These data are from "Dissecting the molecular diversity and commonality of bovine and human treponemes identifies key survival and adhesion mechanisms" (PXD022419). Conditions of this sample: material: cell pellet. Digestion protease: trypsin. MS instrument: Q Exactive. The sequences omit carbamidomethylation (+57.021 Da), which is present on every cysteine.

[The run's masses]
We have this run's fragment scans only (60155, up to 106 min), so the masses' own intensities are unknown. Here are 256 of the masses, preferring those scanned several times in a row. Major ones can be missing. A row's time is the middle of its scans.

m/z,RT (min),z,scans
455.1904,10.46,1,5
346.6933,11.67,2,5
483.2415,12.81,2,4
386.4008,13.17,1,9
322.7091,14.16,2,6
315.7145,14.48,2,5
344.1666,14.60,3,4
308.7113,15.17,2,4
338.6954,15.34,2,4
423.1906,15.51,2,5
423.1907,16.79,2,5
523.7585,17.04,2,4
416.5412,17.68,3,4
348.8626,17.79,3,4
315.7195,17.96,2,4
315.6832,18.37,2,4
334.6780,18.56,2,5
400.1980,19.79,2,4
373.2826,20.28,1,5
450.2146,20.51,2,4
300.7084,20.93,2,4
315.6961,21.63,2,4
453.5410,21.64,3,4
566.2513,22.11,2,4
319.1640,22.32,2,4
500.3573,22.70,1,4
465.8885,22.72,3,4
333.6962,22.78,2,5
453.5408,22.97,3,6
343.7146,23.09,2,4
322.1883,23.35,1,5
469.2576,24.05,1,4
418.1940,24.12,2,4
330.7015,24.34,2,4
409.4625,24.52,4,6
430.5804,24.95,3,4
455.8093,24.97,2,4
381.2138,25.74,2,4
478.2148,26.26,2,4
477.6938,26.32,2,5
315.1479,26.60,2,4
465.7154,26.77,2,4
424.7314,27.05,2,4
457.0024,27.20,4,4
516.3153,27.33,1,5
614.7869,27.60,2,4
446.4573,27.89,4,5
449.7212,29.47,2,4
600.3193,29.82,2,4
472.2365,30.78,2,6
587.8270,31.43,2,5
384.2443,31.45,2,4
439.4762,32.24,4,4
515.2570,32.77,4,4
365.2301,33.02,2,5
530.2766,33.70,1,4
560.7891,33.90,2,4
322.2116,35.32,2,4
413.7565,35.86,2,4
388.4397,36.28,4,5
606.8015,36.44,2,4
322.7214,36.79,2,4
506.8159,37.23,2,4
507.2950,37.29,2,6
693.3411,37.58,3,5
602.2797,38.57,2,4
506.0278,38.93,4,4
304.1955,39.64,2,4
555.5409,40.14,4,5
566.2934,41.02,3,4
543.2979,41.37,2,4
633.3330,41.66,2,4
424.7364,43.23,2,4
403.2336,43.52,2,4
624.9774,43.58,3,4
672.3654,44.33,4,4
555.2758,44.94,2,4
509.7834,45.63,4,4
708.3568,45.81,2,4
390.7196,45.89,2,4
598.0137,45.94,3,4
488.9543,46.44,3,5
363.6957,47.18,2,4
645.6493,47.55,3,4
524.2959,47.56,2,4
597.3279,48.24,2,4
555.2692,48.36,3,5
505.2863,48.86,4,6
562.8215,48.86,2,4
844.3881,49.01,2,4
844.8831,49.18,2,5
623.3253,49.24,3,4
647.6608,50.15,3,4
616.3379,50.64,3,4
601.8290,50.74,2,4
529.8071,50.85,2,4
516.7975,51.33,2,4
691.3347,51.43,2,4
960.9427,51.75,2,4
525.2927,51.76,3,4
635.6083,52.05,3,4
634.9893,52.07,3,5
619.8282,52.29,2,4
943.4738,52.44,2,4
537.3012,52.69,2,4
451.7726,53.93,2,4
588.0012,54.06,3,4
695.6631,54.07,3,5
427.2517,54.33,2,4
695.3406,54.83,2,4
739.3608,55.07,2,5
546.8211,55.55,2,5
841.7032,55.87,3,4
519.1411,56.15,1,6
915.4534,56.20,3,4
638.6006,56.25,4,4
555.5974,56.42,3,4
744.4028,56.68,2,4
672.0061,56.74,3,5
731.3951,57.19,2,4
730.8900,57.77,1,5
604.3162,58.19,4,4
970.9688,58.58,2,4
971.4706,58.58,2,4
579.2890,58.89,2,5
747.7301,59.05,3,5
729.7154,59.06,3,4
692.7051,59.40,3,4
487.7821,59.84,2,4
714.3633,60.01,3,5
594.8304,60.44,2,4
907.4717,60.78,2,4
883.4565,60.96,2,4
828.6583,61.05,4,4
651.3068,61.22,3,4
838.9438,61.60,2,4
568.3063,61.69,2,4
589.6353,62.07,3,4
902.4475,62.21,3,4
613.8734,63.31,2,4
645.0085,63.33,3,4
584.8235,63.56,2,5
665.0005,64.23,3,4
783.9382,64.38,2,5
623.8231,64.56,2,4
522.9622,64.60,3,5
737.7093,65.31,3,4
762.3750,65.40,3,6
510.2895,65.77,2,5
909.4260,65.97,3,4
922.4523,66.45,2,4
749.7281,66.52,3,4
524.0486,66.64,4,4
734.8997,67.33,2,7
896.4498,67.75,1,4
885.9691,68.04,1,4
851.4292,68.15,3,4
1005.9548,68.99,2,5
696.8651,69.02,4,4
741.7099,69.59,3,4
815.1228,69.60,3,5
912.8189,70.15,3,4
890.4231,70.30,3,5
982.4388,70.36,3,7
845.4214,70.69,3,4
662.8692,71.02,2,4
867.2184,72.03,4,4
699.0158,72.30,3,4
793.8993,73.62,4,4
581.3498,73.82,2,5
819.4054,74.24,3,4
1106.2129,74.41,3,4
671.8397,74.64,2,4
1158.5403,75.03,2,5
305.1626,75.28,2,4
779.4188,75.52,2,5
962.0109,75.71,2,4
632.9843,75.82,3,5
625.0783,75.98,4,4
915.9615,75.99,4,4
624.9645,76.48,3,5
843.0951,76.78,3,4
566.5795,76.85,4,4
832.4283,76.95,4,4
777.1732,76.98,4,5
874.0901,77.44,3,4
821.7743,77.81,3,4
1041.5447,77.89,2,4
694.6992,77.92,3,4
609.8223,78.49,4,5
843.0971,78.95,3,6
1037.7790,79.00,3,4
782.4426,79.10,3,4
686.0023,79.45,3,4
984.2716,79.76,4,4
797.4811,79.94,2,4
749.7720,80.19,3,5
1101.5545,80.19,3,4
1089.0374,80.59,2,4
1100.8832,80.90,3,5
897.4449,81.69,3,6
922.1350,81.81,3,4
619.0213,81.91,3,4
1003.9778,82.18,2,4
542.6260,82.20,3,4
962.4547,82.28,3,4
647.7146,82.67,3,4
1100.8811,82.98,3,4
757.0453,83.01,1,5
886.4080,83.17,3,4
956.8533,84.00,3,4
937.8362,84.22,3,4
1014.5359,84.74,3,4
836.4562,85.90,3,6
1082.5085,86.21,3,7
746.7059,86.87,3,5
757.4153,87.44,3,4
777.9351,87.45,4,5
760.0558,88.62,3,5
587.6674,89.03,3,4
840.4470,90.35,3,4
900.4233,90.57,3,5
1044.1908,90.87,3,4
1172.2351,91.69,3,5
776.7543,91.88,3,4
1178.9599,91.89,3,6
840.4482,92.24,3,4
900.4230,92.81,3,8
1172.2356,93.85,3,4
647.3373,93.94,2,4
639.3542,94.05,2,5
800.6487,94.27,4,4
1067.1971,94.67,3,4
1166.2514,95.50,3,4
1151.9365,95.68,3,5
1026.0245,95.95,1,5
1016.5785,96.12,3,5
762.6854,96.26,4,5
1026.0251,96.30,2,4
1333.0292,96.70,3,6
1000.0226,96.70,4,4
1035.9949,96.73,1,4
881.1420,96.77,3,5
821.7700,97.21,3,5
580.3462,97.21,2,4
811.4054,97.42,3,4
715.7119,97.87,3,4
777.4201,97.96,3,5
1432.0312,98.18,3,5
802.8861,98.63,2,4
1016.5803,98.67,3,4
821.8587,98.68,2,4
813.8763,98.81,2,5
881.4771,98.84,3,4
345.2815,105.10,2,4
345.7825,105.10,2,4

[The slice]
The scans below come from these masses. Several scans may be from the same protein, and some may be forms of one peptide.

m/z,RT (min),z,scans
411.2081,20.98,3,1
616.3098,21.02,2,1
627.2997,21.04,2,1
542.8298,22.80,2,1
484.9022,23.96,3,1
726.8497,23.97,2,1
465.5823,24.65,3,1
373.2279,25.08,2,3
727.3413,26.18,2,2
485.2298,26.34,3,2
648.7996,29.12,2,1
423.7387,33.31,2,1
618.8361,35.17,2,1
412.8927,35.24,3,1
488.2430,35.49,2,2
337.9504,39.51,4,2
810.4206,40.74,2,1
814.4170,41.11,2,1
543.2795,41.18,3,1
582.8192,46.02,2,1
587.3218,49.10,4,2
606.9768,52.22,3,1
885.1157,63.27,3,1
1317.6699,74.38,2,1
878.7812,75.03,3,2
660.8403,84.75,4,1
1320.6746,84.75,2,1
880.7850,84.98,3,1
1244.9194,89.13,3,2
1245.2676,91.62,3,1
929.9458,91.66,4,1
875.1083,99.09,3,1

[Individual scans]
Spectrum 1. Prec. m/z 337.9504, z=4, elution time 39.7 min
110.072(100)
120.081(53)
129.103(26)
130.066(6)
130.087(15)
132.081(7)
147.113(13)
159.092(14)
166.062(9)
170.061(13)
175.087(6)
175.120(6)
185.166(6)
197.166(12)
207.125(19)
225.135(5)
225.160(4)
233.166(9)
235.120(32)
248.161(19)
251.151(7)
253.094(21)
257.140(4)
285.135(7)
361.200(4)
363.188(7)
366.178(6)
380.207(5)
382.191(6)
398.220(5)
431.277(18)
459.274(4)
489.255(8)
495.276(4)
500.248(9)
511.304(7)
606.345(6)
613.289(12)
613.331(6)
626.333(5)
Candidate: KIPHFLLHDTK
ID confidence: firm
Peak assignments: 110.07 imm(H), 120.08 imm(F), 129.10 y1-H2O, 130.09 y1-NH3, 147.11 y1, 207.13 int(PH-CO), 225.16 b2-NH3, 235.12 int(PH), 248.16 y2, 251.15 int(LH), 253.09 int(HD), 257.14 int(HF-CO), 285.14 int(HF), 363.19 y3, 366.18 int(LHD), 382.19 int(PHF), 398.22 int(HFL), 459.27 b4-NH3, 495.28 int(IPHF), 500.25 y4, 511.30 int(HFLL), 606.35 b5-NH3, 613.33 y5

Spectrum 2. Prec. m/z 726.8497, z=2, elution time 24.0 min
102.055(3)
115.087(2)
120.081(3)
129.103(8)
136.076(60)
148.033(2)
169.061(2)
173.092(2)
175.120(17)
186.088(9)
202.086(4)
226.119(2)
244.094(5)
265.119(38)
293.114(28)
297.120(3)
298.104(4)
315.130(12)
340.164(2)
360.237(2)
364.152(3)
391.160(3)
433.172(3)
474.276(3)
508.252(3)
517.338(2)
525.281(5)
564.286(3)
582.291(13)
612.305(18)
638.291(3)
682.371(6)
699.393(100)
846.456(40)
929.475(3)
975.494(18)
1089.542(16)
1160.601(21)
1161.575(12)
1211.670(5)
Candidate: YEANEFPQNGKR
ID confidence: firm
Peak assignments: 102.06 imm(E), 120.08 imm(F), 136.08 imm(Y), 175.12 y1, 186.09 int(AN), 226.12 int(PQ), 244.09 int(NE), 265.12 a2, 293.11 b2, 297.12 int(EAN-H2O), 315.13 int(EAN), 340.16 int(PQN), 360.24 y3, 364.15 b3, 391.16 int(NEF), 474.28 y4, 525.28 int(PQNGK), 682.37 y6-NH3, 699.39 y6, 846.46 y7, 975.49 y8, 1089.54 y9, 1160.60 y10

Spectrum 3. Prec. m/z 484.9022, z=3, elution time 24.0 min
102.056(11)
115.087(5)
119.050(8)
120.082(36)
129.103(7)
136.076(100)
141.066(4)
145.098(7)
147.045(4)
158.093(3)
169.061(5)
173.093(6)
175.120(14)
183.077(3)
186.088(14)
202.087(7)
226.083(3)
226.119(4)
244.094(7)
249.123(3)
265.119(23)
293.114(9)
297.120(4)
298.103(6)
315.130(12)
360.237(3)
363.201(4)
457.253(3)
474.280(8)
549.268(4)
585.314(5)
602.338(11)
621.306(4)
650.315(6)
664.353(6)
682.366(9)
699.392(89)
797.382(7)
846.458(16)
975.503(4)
The same neutral mass as scan 2, at another charge and at about the same time. Shared peaks include scan 2's b2, y1, y3, y4, y6, y7 and y8.
Candidate: YEANEFPQNGKR
ID confidence: firm
Peak assignments: 102.06 imm(E), 120.08 imm(F), 136.08 imm(Y), 158.09 y1-NH3, 175.12 y1, 186.09 int(AN), 226.08 int(NE-H2O), 226.12 int(PQ), 244.09 int(NE), 265.12 a2, 293.11 b2, 297.12 int(EAN-H2O), 315.13 int(EAN), 360.24 y3, 457.25 y4-NH3, 474.28 y4, 585.31 y5-NH3, 602.34 y5, 682.37 y6-NH3, 699.39 y6, 846.46 y7, 975.50 y8

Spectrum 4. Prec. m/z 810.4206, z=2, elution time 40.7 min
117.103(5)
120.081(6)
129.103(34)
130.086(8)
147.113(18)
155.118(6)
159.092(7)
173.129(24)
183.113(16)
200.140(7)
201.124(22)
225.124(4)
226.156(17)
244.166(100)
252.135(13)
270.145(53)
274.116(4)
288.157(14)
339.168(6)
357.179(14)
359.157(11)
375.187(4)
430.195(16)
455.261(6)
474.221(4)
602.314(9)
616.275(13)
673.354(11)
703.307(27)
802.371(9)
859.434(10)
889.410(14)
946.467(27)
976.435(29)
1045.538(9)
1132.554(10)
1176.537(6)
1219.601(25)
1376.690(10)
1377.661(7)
Candidate: LSSLSSVSWAKDDPK
ID confidence: firm
Peak assignments: 129.10 y1-H2O, 130.09 y1-NH3, 147.11 y1, 159.09 imm(W), 173.13 a2, 183.11 b2-H2O, 200.14 int(AK), 201.12 b2, 226.16 y2-H2O, 244.17 y2, 270.15 b3-H2O, 288.16 b3, 359.16 int(KDD), 375.19 int(SSLS), 430.20 int(AKDD), 474.22 y4, 602.31 y5, 673.35 y6, 859.43 y7, 946.47 y8, 1045.54 y9, 1219.60 y11

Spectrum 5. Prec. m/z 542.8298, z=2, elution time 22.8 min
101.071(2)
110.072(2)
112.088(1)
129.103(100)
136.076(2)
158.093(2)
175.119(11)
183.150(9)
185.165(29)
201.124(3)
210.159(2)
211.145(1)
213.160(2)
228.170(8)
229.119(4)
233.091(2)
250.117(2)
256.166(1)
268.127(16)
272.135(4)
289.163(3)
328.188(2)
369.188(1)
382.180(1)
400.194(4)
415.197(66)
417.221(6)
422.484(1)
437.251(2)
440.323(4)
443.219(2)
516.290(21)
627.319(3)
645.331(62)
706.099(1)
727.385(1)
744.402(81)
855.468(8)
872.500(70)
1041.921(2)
Candidate: LVKVEVQNR
ID confidence: firm
Peak assignments: 101.07 imm(Q), 112.09 imm(R-NH3), 158.09 y1-NH3, 175.12 y1, 185.17 a2, 201.12 int(VE-CO), 213.16 b2, 228.17 int(VK), 229.12 int(VE), 272.14 y2-NH3, 289.16 y2, 328.19 int(VEV), 400.19 y3-NH3, 417.22 y3, 440.32 b4, 516.29 y4, 627.32 y5-H2O, 645.33 y5, 744.40 y6, 855.47 y7-NH3, 872.50 y7

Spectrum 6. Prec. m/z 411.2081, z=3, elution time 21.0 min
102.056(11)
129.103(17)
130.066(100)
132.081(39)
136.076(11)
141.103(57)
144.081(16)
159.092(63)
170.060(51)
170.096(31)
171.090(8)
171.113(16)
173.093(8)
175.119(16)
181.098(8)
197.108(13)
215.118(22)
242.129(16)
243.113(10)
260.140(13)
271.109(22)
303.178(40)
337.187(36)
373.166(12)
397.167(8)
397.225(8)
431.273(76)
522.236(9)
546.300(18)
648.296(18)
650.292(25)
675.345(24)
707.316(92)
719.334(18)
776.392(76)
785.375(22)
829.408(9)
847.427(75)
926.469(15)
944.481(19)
Candidate: WTPATEDQRK
ID confidence: firm
Peak assignments: 102.06 imm(E), 129.10 y1-H2O, 159.09 imm(W), 260.14 a2, 431.27 y3, 546.30 y4, 675.35 y5, 776.39 y6, 847.43 y7, 926.47 y8-H2O, 944.48 y8

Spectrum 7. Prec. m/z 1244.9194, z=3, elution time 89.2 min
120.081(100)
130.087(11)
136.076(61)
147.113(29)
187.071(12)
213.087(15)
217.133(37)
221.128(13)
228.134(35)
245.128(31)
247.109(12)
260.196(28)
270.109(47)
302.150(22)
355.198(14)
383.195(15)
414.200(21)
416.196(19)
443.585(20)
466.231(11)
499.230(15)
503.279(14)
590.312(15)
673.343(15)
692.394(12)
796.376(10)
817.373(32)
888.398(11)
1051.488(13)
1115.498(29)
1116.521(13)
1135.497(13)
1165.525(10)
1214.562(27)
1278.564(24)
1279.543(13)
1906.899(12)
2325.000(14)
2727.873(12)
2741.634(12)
Candidate: ADINPGDITFADAYTFLPFGNTLYTYNM(ox)SGADIK
ID confidence: good
Peak assignments: 120.08 imm(F), 130.09 y1-NH3, 136.08 imm(Y), 147.11 y1, 187.07 b2, 217.13 int(PF-CO), 228.13 int(IN), 245.13 int(PF), 260.20 y2, 270.11 int(PGD), 302.15 int(PFG), 383.20 int(PGDI), 414.20 b4, 503.28 y5, 590.31 y6, 796.38 b8, 1115.50 y10, 1214.56 y11-CH4SO, 1278.56 y11

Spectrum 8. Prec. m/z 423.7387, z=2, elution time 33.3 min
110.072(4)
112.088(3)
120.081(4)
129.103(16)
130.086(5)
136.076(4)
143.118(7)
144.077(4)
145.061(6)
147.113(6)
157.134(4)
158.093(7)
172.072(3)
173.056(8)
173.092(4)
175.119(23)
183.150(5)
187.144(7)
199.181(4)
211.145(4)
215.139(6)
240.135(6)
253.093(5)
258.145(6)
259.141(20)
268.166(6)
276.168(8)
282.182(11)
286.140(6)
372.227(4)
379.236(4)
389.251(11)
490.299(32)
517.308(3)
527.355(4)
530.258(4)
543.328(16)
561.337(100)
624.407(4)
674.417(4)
Candidate: DGIATITR
ID confidence: firm
Peak assignments: 112.09 imm(R-NH3), 145.06 a2, 158.09 y1-NH3, 173.06 b2, 173.09 int(AT), 175.12 y1, 187.14 int(TI-CO), 215.14 int(TI), 258.15 a3, 259.14 y2-NH3, 276.17 y2, 286.14 b3, 372.23 y3-NH3, 389.25 y3, 490.30 y4, 543.33 y5-H2O, 561.34 y5, 674.42 y6

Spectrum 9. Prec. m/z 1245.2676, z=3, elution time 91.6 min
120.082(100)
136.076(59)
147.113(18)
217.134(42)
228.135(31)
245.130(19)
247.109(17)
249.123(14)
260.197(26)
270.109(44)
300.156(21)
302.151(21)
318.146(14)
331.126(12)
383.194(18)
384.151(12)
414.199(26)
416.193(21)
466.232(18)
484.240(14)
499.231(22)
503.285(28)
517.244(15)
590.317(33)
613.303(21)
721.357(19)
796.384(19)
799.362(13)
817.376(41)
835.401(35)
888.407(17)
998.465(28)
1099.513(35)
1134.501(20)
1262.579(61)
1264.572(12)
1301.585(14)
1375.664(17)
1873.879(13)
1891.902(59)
Candidate: ADINP(ox)GDITFADAYTFLPFGNTLYTYNMSGADIK selected as M+1
ID confidence: good
Peak assignments: 120.08 imm(F), 136.08 imm(Y), 147.11 y1, 217.13 int(PF-CO), 228.14 int(IN), 245.13 int(PF), 249.12 int(TF), 260.20 y2, 300.16 b3, 302.15 int(PFG), 331.13 int(SGAD), 414.20 b4, 416.19 int(PFGN), 503.29 y5, 517.24 int(PFGNT), 590.32 y6, 721.36 y7, 835.40 y8, 998.47 y9, 1099.51 y10, 1262.58 y11, 1375.66 y12, 1873.88 y17-H2O, 1891.90 y17

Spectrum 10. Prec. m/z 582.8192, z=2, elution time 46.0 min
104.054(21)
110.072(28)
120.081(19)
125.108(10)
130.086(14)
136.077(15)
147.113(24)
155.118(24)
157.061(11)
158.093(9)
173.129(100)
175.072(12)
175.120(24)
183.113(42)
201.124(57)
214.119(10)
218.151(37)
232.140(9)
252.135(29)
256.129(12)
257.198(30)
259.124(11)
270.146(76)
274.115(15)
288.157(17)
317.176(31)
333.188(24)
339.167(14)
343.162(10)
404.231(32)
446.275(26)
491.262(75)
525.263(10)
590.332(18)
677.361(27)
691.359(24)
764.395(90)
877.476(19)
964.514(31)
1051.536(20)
Against scan 4, this peptide measures about 455.20 Da lighter. Shared peaks include that scan's b2, b3 and y1. Moved by the same mass: scan 4's y6 to 218.15 (y2 here), y7 to 404.23 (y3 here), y8 to 491.26 (y4 here), y9 to 590.33 (y5 here), y11 to 764.40 (y7 here).
Candidate: LSSLSSVSWAK
ID confidence: firm
Peak assignments: 130.09 y1-NH3, 147.11 y1, 157.06 int(SS-H2O), 173.13 a2, 175.07 int(SS), 183.11 b2-H2O, 201.12 b2, 218.15 y2, 270.15 b3-H2O, 288.16 b3, 404.23 y3, 491.26 y4, 590.33 y5, 677.36 y6, 764.40 y7, 877.48 y8, 964.51 y9, 1051.54 y10

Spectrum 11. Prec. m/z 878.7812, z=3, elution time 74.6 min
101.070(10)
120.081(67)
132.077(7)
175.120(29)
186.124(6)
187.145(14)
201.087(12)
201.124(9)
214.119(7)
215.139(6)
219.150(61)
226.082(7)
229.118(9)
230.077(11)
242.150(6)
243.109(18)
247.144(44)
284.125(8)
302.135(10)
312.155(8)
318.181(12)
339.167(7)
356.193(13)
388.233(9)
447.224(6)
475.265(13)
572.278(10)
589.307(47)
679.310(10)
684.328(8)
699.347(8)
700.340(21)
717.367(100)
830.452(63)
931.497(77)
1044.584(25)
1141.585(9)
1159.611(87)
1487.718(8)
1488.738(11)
Candidate: FVAETMLNQLDNVDLTIQNSGGVR
ID confidence: firm
Peak assignments: 101.07 imm(Q), 120.08 imm(F), 175.12 y1, 186.12 int(NV-CO), 187.15 int(LT-CO), 201.09 int(AE), 201.12 int(LD-CO), 214.12 int(NV), 215.14 int(LT), 219.15 a2, 229.12 int(LD), 230.08 int(DN), 242.15 int(QL), 243.11 int(NQ), 247.14 b2, 284.13 int(AET-H2O), 302.14 int(AET), 318.18 b3, 356.19 int(LNQ), 388.23 y4, 447.22 b4, 475.27 y5, 572.28 y6-NH3, 589.31 y6, 679.31 b6, 699.35 y7-H2O, 700.34 y7-NH3, 717.37 y7, 830.45 y8, 931.50 y9, 1044.58 y10, 1159.61 y11

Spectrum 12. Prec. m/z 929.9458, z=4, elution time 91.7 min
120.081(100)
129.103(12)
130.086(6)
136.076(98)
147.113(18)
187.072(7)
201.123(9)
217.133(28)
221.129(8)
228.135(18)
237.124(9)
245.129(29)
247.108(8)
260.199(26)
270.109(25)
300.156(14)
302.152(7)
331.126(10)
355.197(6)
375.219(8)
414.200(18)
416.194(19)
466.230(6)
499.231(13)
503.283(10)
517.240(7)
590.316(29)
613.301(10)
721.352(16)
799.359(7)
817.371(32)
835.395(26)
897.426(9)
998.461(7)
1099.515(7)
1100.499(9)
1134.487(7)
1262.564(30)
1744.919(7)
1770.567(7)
Against scan 7, this peptide measures about 15.98 Da lighter. The peaks in common include scan 7's b2, b4, y1, y2, y5 and y6. Moved by the same mass: scan 7's y10 to 1099.52, y11 to 1262.56.
Candidate: ADINPGDITFADAYTFLPFGNTLYTYNMSGADIK
ID confidence: good
Peak assignments: 120.08 imm(F), 129.10 y1-H2O, 130.09 y1-NH3, 136.08 imm(Y), 147.11 y1, 187.07 b2, 217.13 int(PF-CO), 228.14 int(IN), 245.13 int(PF), 260.20 y2, 270.11 int(PGD), 300.16 b3, 302.15 int(PFG), 331.13 int(SGAD), 375.22 y3, 414.20 b4, 416.19 int(PFGN), 503.28 y5, 517.24 int(PFGNT), 590.32 y6, 721.35 y7, 817.37 y8-H2O, 835.40 y8, 897.43 b9, 998.46 y9, 1099.52 y10, 1262.56 y11

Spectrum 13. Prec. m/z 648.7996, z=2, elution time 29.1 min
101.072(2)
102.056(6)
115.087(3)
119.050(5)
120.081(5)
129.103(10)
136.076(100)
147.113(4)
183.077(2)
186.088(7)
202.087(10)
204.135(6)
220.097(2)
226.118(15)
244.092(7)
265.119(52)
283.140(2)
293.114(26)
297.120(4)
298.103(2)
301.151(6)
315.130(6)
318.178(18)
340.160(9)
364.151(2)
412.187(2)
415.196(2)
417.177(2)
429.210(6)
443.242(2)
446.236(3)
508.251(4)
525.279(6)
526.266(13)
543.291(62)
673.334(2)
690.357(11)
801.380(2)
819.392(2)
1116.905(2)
Compared with scan 3, the neutral mass is about 156.10 Da lighter. The peaks in common include scan 3's b2. Moved by the same mass: scan 3's y3 to 204.14 (y2 here), y4 to 318.18 (y3 here), y5 to 446.24 (y4 here), y6 to 543.29 (y5 here), y7 to 690.36 (y6 here).
Candidate: YEANEFPQNGK
ID confidence: firm
Peak assignments: 101.07 imm(Q), 102.06 imm(E), 120.08 imm(F), 129.10 y1-H2O, 136.08 imm(Y), 147.11 y1, 186.09 int(AN), 204.14 y2, 226.12 int(PQ), 244.09 int(NE), 265.12 a2, 293.11 b2, 297.12 int(EAN-H2O), 301.15 y3-NH3, 315.13 int(EAN), 318.18 y3, 340.16 int(PQN), 364.15 b3, 429.21 y4-NH3, 446.24 y4, 526.27 y5-NH3, 543.29 y5, 673.33 y6-NH3, 690.36 y6

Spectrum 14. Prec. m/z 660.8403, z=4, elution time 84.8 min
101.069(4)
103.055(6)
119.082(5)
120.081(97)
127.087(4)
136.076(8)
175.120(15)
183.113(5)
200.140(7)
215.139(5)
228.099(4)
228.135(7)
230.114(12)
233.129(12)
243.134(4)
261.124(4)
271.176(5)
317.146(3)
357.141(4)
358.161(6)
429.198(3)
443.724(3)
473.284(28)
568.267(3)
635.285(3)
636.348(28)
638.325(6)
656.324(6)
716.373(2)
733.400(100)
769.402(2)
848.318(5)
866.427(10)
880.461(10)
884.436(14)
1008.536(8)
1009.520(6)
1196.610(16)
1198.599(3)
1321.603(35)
Candidate: QVLEDALDFALTQSTGAFPYGAGIR
ID confidence: good
Peak assignments: 101.07 a1, 120.08 imm(F), 136.08 imm(Y), 175.12 y1, 200.14 a2, 215.14 int(LT), 228.14 b2, 230.11 int(TQ), 233.13 int(PY-CO), 243.13 int(LE), 261.12 int(PY), 271.18 y2-NH3, 317.15 int(TQS), 358.16 int(LED), 429.20 int(LEDA), 473.28 y5, 568.27 b5-NH3, 636.35 y6, 656.32 b6, 716.37 y7-NH3, 733.40 y7, 866.43 b8-H2O, 884.44 b8, 1008.54 y10, 1196.61 y12, 1198.60 b11-NH3

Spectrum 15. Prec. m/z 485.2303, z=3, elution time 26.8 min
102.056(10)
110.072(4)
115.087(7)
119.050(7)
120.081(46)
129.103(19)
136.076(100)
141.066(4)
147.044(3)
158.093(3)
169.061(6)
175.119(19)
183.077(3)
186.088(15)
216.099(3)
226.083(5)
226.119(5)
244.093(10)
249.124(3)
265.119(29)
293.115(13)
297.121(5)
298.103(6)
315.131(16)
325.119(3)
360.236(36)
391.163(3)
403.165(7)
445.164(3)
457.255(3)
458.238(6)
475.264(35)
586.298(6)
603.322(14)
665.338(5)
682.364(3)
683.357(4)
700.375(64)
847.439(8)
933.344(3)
Relative to scan 2, the neutral mass is about 0.98 Da heavier. Recurring here: that scan's b2, y1 and y3. Moved by the same mass: scan 2's y4 to 475.26, y6 to 700.38, y7 to 847.44.
Candidate: YEANEFPQN(deam)GKR
ID confidence: good
Peak assignments: 102.06 imm(E), 120.08 imm(F), 136.08 imm(Y), 158.09 y1-NH3, 175.12 y1, 186.09 int(AN), 216.10 int(NE-CO), 226.08 int(NE-H2O), 226.12 int(PQ), 244.09 int(NE), 265.12 a2, 293.12 b2, 297.12 int(EAN-H2O), 315.13 int(EAN), 360.24 y3, 391.16 int(NEF), 457.26 y4-H2O, 458.24 y4-NH3, 475.26 y4, 586.30 y5-NH3, 603.32 y5, 700.38 y6, 847.44 y7

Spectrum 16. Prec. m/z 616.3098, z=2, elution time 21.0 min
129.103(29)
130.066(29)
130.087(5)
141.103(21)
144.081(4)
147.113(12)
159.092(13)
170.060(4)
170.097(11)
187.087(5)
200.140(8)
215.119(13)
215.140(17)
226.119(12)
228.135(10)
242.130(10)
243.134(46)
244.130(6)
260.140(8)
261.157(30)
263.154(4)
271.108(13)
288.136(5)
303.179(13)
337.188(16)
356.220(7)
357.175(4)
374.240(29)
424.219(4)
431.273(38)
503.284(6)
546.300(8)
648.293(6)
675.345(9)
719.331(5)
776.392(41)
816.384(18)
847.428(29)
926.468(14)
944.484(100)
Same neutral mass as scan 6, at another charge and at about the same time. Shared peaks include scan 6's y3, y4, y5, y6, y7 and y8.
Candidate: WTPATEDQRK
ID confidence: firm
Peak assignments: 129.10 y1-H2O, 130.09 y1-NH3, 147.11 y1, 159.09 imm(W), 260.14 a2, 288.14 b2, 424.22 y7 2+, 431.27 y3, 546.30 y4, 675.35 y5, 776.39 y6, 847.43 y7, 926.47 y8-H2O, 944.48 y8

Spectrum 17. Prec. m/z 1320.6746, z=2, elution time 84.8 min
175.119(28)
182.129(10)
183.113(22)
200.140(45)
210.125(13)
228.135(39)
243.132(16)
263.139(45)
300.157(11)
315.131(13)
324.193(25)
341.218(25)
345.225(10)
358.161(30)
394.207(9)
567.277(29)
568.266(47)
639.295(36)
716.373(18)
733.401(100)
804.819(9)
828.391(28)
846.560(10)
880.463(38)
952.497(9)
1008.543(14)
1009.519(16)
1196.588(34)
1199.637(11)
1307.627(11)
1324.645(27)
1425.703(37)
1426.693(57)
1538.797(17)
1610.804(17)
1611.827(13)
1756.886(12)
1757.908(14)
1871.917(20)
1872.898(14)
The same neutral mass as scan 14, at another charge and at about the same time. Shared peaks include that scan's b2, y1, y7, y10 and y12.
Candidate: QVLEDALDFALTQSTGAFPYGAGIR
ID confidence: firm
Peak assignments: 175.12 y1, 200.14 a2, 210.13 b2-H2O, 228.14 b2, 243.13 int(LE), 300.16 int(DAL), 324.19 b3-NH3, 341.22 b3, 345.23 y3, 358.16 int(LED), 567.28 b5-H2O, 568.27 b5-NH3, 639.30 b6-NH3, 716.37 y7-NH3, 733.40 y7, 880.46 y8, 1008.54 y10, 1196.59 y12, 1307.63 y13-NH3, 1324.65 y13, 1425.70 y14, 1426.69 b13-H2O, 1538.80 y15, 1756.89 y17, 1871.92 y18

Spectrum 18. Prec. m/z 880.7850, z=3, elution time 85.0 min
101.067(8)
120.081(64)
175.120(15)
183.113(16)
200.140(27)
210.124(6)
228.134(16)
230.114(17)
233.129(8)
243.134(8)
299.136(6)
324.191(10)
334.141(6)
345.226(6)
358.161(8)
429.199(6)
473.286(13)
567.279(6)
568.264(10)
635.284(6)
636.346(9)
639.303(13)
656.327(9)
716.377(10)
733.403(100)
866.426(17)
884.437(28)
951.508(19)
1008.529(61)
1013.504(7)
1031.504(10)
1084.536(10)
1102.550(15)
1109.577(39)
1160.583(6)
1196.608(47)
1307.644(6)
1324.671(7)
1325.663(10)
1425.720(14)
Same neutral mass as scan 14, in a different charge state and at about the same time. The peaks in common include that scan's b6, b8, y1, y5, y6, y7, y10 and y12.
Candidate: QVLEDALDFALTQSTGAFPYGAGIR
ID confidence: firm
Peak assignments: 120.08 imm(F), 175.12 y1, 200.14 a2, 210.12 b2-H2O, 228.13 b2, 230.11 int(TQ), 243.13 int(LE), 324.19 b3-NH3, 334.14 int(DFA), 345.23 y3, 358.16 int(LED), 429.20 int(LEDA), 473.29 y5, 567.28 b5-H2O, 568.26 b5-NH3, 636.35 y6, 639.30 b6-NH3, 656.33 b6, 716.38 y7-NH3, 733.40 y7, 866.43 b8-H2O, 884.44 b8, 951.51 y9, 1008.53 y10, 1013.50 b9-H2O, 1031.50 b9, 1084.54 b10-H2O, 1102.55 b10, 1109.58 y11, 1196.61 y12, 1307.64 y13-NH3, 1324.67 y13, 1325.66 y13 isotope, 1425.72 y14

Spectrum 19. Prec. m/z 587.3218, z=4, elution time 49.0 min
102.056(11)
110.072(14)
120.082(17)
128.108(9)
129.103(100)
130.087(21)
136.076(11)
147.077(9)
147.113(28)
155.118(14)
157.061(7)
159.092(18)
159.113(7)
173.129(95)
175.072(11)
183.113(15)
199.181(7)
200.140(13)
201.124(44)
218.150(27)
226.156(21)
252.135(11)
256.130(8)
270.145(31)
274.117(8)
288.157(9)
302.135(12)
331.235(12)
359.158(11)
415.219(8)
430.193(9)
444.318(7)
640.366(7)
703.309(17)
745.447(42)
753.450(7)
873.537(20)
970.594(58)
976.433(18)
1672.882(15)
Against scan 4, the neutral mass is about 726.43 Da heavier. Recurring here: scan 4's b2, b3 and y1. Shifted by that mass: that scan's y2 to 970.59 (y9 here), y8 to 1672.88 (y15 here).
Candidate: LSSLSSVSWAKDDPKTAEILAK
ID confidence: good
Peak assignments: 102.06 imm(E), 129.10 y1-H2O, 130.09 y1-NH3, 147.08 int(SS-CO), 147.11 y1, 157.06 int(SS-H2O), 159.09 imm(W), 173.13 a2, 175.07 int(SS), 183.11 b2-H2O, 200.14 y2-H2O, 201.12 b2, 218.15 y2, 226.16 int(PK), 270.15 b3-H2O, 288.16 b3, 302.14 int(TAE), 331.24 y3, 359.16 int(KDD), 415.22 int(TAEI), 430.19 int(AKDD), 444.32 y4, 640.37 int(PKTAEI), 745.45 y7, 873.54 y8, 970.59 y9, 1672.88 y15

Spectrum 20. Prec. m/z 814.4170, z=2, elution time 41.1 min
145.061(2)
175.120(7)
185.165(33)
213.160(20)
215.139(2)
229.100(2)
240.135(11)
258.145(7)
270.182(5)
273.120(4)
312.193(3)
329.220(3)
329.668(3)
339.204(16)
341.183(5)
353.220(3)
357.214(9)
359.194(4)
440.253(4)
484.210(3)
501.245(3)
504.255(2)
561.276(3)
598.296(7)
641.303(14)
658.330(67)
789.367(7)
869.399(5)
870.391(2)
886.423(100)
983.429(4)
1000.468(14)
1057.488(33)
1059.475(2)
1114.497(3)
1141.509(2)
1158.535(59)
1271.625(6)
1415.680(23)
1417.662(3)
Candidate: VIGSITGNPMPGGSANR
ID confidence: firm
Peak assignments: 145.06 int(GS), 175.12 y1, 185.17 a2, 213.16 b2, 215.14 int(IT), 229.10 int(PM), 240.14 int(IGS-H2O), 258.15 int(IGS), 270.18 b3, 273.12 int(TGN), 329.22 a4, 339.20 b4-H2O, 357.21 b4, 359.19 int(GSIT), 504.26 y5, 561.28 y6, 641.30 y7-NH3, 658.33 y7, 789.37 y8, 869.40 y9-NH3, 886.42 y9, 1000.47 y10, 1057.49 y11, 1141.51 y12-NH3, 1158.54 y12, 1271.63 y13, 1415.68 y15

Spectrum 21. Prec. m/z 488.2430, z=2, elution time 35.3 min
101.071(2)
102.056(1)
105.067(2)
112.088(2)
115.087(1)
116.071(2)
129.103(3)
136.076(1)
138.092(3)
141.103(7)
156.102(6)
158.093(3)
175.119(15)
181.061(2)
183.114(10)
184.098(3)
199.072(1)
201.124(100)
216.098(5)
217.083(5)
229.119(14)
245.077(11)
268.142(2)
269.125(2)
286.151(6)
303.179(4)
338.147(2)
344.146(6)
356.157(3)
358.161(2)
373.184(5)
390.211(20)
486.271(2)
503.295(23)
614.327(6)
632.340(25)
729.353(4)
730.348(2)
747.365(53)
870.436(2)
Candidate: DLDELSQR
ID confidence: firm
Peak assignments: 101.07 imm(Q), 102.06 imm(E), 112.09 imm(R-NH3), 158.09 y1-NH3, 175.12 y1, 201.12 a2, 216.10 int(SQ), 217.08 int(DE-CO), 229.12 b2, 245.08 int(DE), 286.15 y2-NH3, 303.18 y2, 344.15 b3, 358.16 int(LDE), 373.18 y3-NH3, 390.21 y3, 486.27 y4-NH3, 503.30 y4, 614.33 y5-H2O, 632.34 y5, 729.35 y6-H2O, 747.37 y6

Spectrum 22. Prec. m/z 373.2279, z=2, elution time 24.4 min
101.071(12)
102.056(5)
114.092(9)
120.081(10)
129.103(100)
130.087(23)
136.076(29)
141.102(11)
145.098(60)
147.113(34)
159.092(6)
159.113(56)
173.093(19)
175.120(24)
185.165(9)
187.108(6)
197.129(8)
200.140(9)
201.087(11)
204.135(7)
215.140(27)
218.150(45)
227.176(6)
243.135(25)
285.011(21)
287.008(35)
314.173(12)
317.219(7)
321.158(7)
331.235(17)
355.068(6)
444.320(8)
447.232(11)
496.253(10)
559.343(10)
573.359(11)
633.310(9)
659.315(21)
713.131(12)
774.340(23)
Against scan 19, the neutral mass is about 1600.82 Da lighter. Recurring here: scan 19's y1, y2, y3 and y4.
Candidate: TAEILAK
ID confidence: firm
Peak assignments: 102.06 imm(E), 129.10 y1-H2O, 130.09 y1-NH3, 145.10 a2, 147.11 y1, 173.09 b2, 200.14 y2-H2O, 218.15 y2, 314.17 int(AEI), 331.24 y3, 444.32 y4, 573.36 y5

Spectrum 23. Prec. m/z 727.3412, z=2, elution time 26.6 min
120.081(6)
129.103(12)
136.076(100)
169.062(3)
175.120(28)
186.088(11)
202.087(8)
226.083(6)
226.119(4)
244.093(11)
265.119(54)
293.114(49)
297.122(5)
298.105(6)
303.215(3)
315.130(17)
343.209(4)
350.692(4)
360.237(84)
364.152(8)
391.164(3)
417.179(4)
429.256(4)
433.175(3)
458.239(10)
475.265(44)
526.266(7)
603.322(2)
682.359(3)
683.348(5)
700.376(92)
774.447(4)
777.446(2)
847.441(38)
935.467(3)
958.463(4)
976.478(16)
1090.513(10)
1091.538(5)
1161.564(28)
Same neutral mass as scan 15, at another charge and at about the same time. The peaks in common include that scan's b2, y1, y3, y4, y5, y6 and y7.
Candidate: YEANEFPQN(deam)GKR
ID confidence: firm
Peak assignments: 120.08 imm(F), 136.08 imm(Y), 175.12 y1, 186.09 int(AN), 226.08 int(NE-H2O), 226.12 int(PQ), 244.09 int(NE), 265.12 a2, 293.11 b2, 297.12 int(EAN-H2O), 303.22 y2, 315.13 int(EAN), 343.21 y3-NH3, 350.69 y6 2+, 360.24 y3, 364.15 b3, 391.16 int(NEF), 458.24 y4-NH3, 475.27 y4, 526.27 int(PQN(deam)GK), 603.32 y5, 683.35 y6-NH3, 700.38 y6, 847.44 y7, 1161.56 y10

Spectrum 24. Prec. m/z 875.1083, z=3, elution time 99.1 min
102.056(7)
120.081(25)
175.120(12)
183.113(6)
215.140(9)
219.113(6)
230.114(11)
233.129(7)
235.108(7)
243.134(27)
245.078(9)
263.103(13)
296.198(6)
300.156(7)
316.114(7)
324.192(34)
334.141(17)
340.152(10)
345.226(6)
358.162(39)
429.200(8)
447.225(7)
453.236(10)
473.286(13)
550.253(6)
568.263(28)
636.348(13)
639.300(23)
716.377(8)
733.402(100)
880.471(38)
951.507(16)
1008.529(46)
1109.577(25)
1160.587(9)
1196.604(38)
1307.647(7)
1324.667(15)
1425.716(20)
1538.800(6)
Against scan 14, this peptide measures about 17.03 Da lighter. The peaks in common include scan 14's y1, y5, y6, y7, y10 and y12. Shifted by that mass: that scan's b6 to 639.30.
Candidate: (pyro)-QVLEDALDFALTQSTGAFPYGAGIR
ID confidence: firm
Peak assignments: 102.06 imm(E), 120.08 imm(F), 175.12 y1, 183.11 a2, 215.14 int(LT), 219.11 int(FA), 230.11 int(TQ), 235.11 int(DF-CO), 243.13 int(LE), 245.08 int(ED), 263.10 int(DF), 296.20 a3, 300.16 int(DAL), 316.11 int(EDA), 324.19 b3, 334.14 int(DFA), 340.15 int(LED-H2O), 345.23 y3, 358.16 int(LED), 429.20 int(LEDA), 447.23 int(ALDF), 453.24 b4, 473.29 y5, 550.25 b5-H2O, 568.26 b5, 636.35 y6, 639.30 b6, 716.38 y7-NH3, 733.40 y7, 880.47 y8, 951.51 y9, 1008.53 y10, 1109.58 y11, 1196.60 y12, 1307.65 y13-NH3, 1324.67 y13, 1425.72 y14, 1538.80 y15

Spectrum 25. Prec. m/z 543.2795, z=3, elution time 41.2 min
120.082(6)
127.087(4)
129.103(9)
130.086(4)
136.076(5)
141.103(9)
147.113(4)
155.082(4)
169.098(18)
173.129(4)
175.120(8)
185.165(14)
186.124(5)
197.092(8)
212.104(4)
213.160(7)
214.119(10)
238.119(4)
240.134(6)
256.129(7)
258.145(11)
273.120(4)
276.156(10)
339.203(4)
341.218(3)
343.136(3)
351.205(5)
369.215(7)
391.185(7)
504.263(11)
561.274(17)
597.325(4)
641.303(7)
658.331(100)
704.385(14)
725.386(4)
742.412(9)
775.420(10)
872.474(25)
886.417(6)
Same neutral mass as scan 20, at another charge and at about the same time. The peaks in common include scan 20's b2, y1, y6, y7 and y9.
Candidate: VIGSITGNPMPGGSANR
ID confidence: good
Peak assignments: 127.09 int(PG-CO), 155.08 int(PG), 175.12 y1, 185.17 a2, 212.10 int(NP), 213.16 b2, 240.13 int(IGS-H2O), 258.15 int(IGS), 273.12 int(TGN), 339.20 b4-H2O, 561.27 y6, 641.30 y7-NH3, 658.33 y7, 725.39 b8-NH3, 742.41 b8, 886.42 y9
Probably mixed in: VNPASIIDEK [z=2] - 147.11 y1, 214.12 b2, 276.16 y2, 391.19 y3, 704.39 y6, 775.42 y7, 872.47 y8

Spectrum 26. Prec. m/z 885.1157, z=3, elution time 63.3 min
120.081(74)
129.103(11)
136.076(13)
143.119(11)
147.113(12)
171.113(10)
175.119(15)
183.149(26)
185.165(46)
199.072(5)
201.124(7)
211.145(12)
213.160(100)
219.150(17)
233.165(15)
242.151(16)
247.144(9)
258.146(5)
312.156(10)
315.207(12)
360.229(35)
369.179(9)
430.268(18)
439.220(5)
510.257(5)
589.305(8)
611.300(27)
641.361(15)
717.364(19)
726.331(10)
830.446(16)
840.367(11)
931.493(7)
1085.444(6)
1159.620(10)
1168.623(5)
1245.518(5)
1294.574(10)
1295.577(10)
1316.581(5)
Candidate: FVAETM(ox)LNQLDNVDLTIQNSGGVR selected as M+3
ID confidence: good
Peak assignments: 120.08 imm(F), 175.12 y1, 219.15 a2, 247.14 b2, 589.31 y6, 717.36 y7, 830.45 y8, 931.49 y9

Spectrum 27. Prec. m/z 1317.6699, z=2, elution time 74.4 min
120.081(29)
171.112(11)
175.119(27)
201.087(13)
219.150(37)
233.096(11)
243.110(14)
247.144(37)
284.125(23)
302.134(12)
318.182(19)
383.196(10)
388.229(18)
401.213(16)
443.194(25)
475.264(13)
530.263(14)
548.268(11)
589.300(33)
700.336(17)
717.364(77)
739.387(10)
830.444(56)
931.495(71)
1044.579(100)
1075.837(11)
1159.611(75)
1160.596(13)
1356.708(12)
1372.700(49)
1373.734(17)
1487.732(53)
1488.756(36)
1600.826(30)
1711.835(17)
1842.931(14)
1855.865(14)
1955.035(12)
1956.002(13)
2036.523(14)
The same neutral mass as scan 11, in a different charge state and at about the same time. Recurring here: that scan's y4, y5, y6, y7, y8, y9, y10 and y11.
Candidate: FVAETMLNQLDNVDLTIQNSGGVR
ID confidence: firm
Peak assignments: 120.08 imm(F), 171.11 int(VA), 175.12 y1, 201.09 int(AE), 219.15 a2, 233.10 int(TM), 243.11 int(NQ), 247.14 b2, 284.13 int(AET-H2O), 302.13 int(AET), 318.18 b3, 388.23 y4, 475.26 y5, 530.26 b5-H2O, 548.27 b5, 589.30 y6, 700.34 y7-NH3, 717.36 y7, 830.44 y8, 931.50 y9, 1044.58 y10, 1159.61 y11, 1372.70 y13, 1487.73 y14, 1600.83 y15, 1711.84 y16-NH3, 1842.93 y17, 1956.00 y18

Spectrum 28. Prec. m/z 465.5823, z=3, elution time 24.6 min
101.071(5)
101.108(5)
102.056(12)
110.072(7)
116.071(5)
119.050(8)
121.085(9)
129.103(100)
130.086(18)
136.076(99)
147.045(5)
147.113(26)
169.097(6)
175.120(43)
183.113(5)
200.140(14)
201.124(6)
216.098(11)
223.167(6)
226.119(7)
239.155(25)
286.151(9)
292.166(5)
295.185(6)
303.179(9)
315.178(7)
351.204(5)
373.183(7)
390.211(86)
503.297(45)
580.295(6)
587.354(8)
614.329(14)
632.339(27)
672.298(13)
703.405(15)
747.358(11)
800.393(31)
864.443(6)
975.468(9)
Against scan 21, the neutral mass is about 419.25 Da heavier. Recurring here: scan 21's y1, y2, y3, y4, y5 and y6.
Candidate: YKKDLDELSQR
ID confidence: firm
Peak assignments: 101.07 imm(Q), 101.11 imm(K), 102.06 imm(E), 136.08 imm(Y), 175.12 y1, 183.11 int(LS-H2O), 201.12 int(LS), 216.10 int(SQ), 286.15 y2-NH3, 292.17 b2, 303.18 y2, 373.18 y3-NH3, 390.21 y3, 503.30 y4, 614.33 y5-H2O, 632.34 y5, 747.36 y6, 975.47 y8

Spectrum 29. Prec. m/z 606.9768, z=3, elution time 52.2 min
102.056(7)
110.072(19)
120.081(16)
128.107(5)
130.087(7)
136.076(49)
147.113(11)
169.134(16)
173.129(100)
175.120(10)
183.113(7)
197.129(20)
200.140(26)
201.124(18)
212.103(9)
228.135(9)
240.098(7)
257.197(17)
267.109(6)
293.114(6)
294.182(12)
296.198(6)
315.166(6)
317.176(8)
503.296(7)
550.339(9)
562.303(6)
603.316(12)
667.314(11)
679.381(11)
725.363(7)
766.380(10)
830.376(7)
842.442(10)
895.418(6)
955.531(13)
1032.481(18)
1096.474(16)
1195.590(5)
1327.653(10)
Candidate: SLNLPVVHEYPM(ox)EFK
ID confidence: firm
Peak assignments: 102.06 imm(E), 110.07 imm(H), 120.08 imm(F), 130.09 y1-NH3, 136.08 imm(Y), 147.11 y1, 169.13 int(PV-CO), 173.13 a2, 183.11 b2-H2O, 197.13 int(PV), 200.14 int(LN-CO), 201.12 b2, 228.14 int(LN), 267.11 int(HE), 293.11 int(EY), 294.18 y2, 296.20 int(PVV), 315.17 b3, 562.30 int(PVVHE), 603.32 y5-CH4SO, 667.31 y5, 725.36 int(PVVHEY), 766.38 y6-CH4SO, 830.38 y6, 895.42 y7-CH4SO, 1032.48 y8-CH4SO, 1096.47 y8

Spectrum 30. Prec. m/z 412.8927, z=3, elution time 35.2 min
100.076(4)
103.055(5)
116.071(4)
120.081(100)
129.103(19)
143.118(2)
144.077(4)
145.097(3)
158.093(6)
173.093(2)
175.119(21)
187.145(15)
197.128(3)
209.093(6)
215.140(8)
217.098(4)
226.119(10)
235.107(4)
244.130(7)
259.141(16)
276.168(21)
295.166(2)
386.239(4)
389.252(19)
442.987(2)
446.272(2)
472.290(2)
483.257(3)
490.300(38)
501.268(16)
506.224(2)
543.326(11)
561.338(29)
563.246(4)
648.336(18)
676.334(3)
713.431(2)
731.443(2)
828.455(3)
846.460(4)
Compared with scan 8, the neutral mass is about 390.19 Da heavier. Shared peaks include scan 8's y1, y2, y3, y4 and y5. Shifted by that mass: scan 8's b2 to 563.25 (b5 here), b3 to 676.33 (b6 here).
Candidate: FDKDGIATITR
ID confidence: firm
Peak assignments: 120.08 imm(F), 145.10 int(AT-CO), 158.09 y1-NH3, 173.09 int(AT), 175.12 y1, 187.15 int(TI-CO), 197.13 int(TI-H2O), 215.14 int(TI), 235.11 a2, 244.13 int(DK), 259.14 y2-NH3, 276.17 y2, 389.25 y3, 472.29 y4-H2O, 490.30 y4, 506.22 b4, 543.33 y5-H2O, 561.34 y5, 563.25 b5, 648.34 a6, 676.33 b6, 713.43 y7-H2O, 731.44 y7, 828.46 y8-H2O

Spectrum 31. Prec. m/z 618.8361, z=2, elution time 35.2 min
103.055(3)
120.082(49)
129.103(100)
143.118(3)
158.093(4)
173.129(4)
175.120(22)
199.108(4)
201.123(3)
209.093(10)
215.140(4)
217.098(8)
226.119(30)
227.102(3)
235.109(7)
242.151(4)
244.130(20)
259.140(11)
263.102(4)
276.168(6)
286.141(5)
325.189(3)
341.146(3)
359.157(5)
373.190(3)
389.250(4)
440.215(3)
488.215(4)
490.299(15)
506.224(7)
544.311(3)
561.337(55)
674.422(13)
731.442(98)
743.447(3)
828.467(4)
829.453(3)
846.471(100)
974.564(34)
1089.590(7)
Same neutral mass as scan 30, at another charge and at about the same time. Shared peaks include that scan's b4, y1, y2, y3, y4, y5 and y7.
Candidate: FDKDGIATITR
ID confidence: firm
Peak assignments: 120.08 imm(F), 158.09 y1-NH3, 175.12 y1, 215.14 int(TI), 235.11 a2, 242.15 int(GIA), 244.13 int(DK), 259.14 y2-NH3, 263.10 b2, 276.17 y2, 286.14 int(DGI), 359.16 int(DKD), 373.19 b3-H2O, 389.25 y3, 488.22 b4-H2O, 490.30 y4, 506.22 b4, 544.31 y5-NH3, 561.34 y5, 674.42 y6, 731.44 y7, 828.47 y8-H2O, 829.45 y8-NH3, 846.47 y8, 974.56 y9, 1089.59 y10

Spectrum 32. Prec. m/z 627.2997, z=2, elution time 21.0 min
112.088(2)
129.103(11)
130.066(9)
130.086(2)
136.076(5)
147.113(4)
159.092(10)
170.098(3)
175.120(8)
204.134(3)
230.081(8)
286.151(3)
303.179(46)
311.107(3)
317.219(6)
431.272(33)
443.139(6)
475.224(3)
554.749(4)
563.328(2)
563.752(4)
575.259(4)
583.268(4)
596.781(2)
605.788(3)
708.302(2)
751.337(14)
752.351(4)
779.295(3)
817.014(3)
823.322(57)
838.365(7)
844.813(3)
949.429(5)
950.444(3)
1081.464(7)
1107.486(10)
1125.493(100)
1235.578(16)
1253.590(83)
Candidate: unassigned

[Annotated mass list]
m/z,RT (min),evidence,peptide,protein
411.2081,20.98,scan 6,WTPATEDQRK,nadN
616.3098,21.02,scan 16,WTPATEDQRK,nadN
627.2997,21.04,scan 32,unlabelled,-
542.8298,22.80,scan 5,LVKVEVQNR,nadN
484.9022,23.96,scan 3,YEANEFPQNGKR,nadN
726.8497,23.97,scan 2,YEANEFPQNGKR,nadN
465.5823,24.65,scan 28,YKKDLDELSQR,nadN
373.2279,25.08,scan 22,TAEILAK,nadN
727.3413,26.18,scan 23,YEANEFPQN(deam)GKR,nadN
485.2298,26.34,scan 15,YEANEFPQN(deam)GKR,nadN
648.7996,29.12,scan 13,YEANEFPQNGK,nadN
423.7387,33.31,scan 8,DGIATITR,nadN
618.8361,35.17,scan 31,FDKDGIATITR,nadN
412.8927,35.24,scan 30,FDKDGIATITR,nadN
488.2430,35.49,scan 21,DLDELSQR,nadN
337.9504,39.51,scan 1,KIPHFLLHDTK,nadN
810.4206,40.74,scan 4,LSSLSSVSWAKDDPK,nadN
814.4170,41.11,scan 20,VIGSITGNPMPGGSANR,nadN
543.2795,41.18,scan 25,VIGSITGNPMPGGSANR,nadN
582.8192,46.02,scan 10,LSSLSSVSWAK,nadN
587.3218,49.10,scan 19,LSSLSSVSWAKDDPKTAEILAK,nadN
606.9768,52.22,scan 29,SLNLPVVHEYPM(ox)EFK,nadN
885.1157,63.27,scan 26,FVAETM(ox)LNQLDNVDLTIQNSGGVR selected as M+3,nadN
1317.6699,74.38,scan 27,FVAETMLNQLDNVDLTIQNSGGVR,nadN
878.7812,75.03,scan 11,FVAETMLNQLDNVDLTIQNSGGVR,nadN
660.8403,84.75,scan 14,QVLEDALDFALTQSTGAFPYGAGIR,nadN
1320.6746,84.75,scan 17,QVLEDALDFALTQSTGAFPYGAGIR,nadN
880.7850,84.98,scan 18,QVLEDALDFALTQSTGAFPYGAGIR,nadN
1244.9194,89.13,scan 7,ADINPGDITFADAYTFLPFGNTLYTYNM(ox)SGADIK,nadN
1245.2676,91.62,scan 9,ADINP(ox)GDITFADAYTFLPFGNTLYTYNMSGADIK selected as M+1,nadN
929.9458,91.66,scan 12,ADINPGDITFADAYTFLPFGNTLYTYNMSGADIK,nadN
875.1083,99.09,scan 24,(pyro)-QVLEDALDFALTQSTGAFPYGAGIR,nadN

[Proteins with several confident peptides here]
- Scans 1, 2, 3, 4, 5, 6, 7, 8, 9, 10, 11, 12, 13, 14, 15, 16, 17, 18, 19, 20, 21, 22, 23, 24, 25, 26, 27, 28, 29, 30 and 31: 18 peptides of NAD nucleotidase (nadN, A0AAE6ISJ6, Treponema phagedenis). These scans cover residues 263-277, 303-324, 333-342, 348-397 and 414-517 of its 595 residues.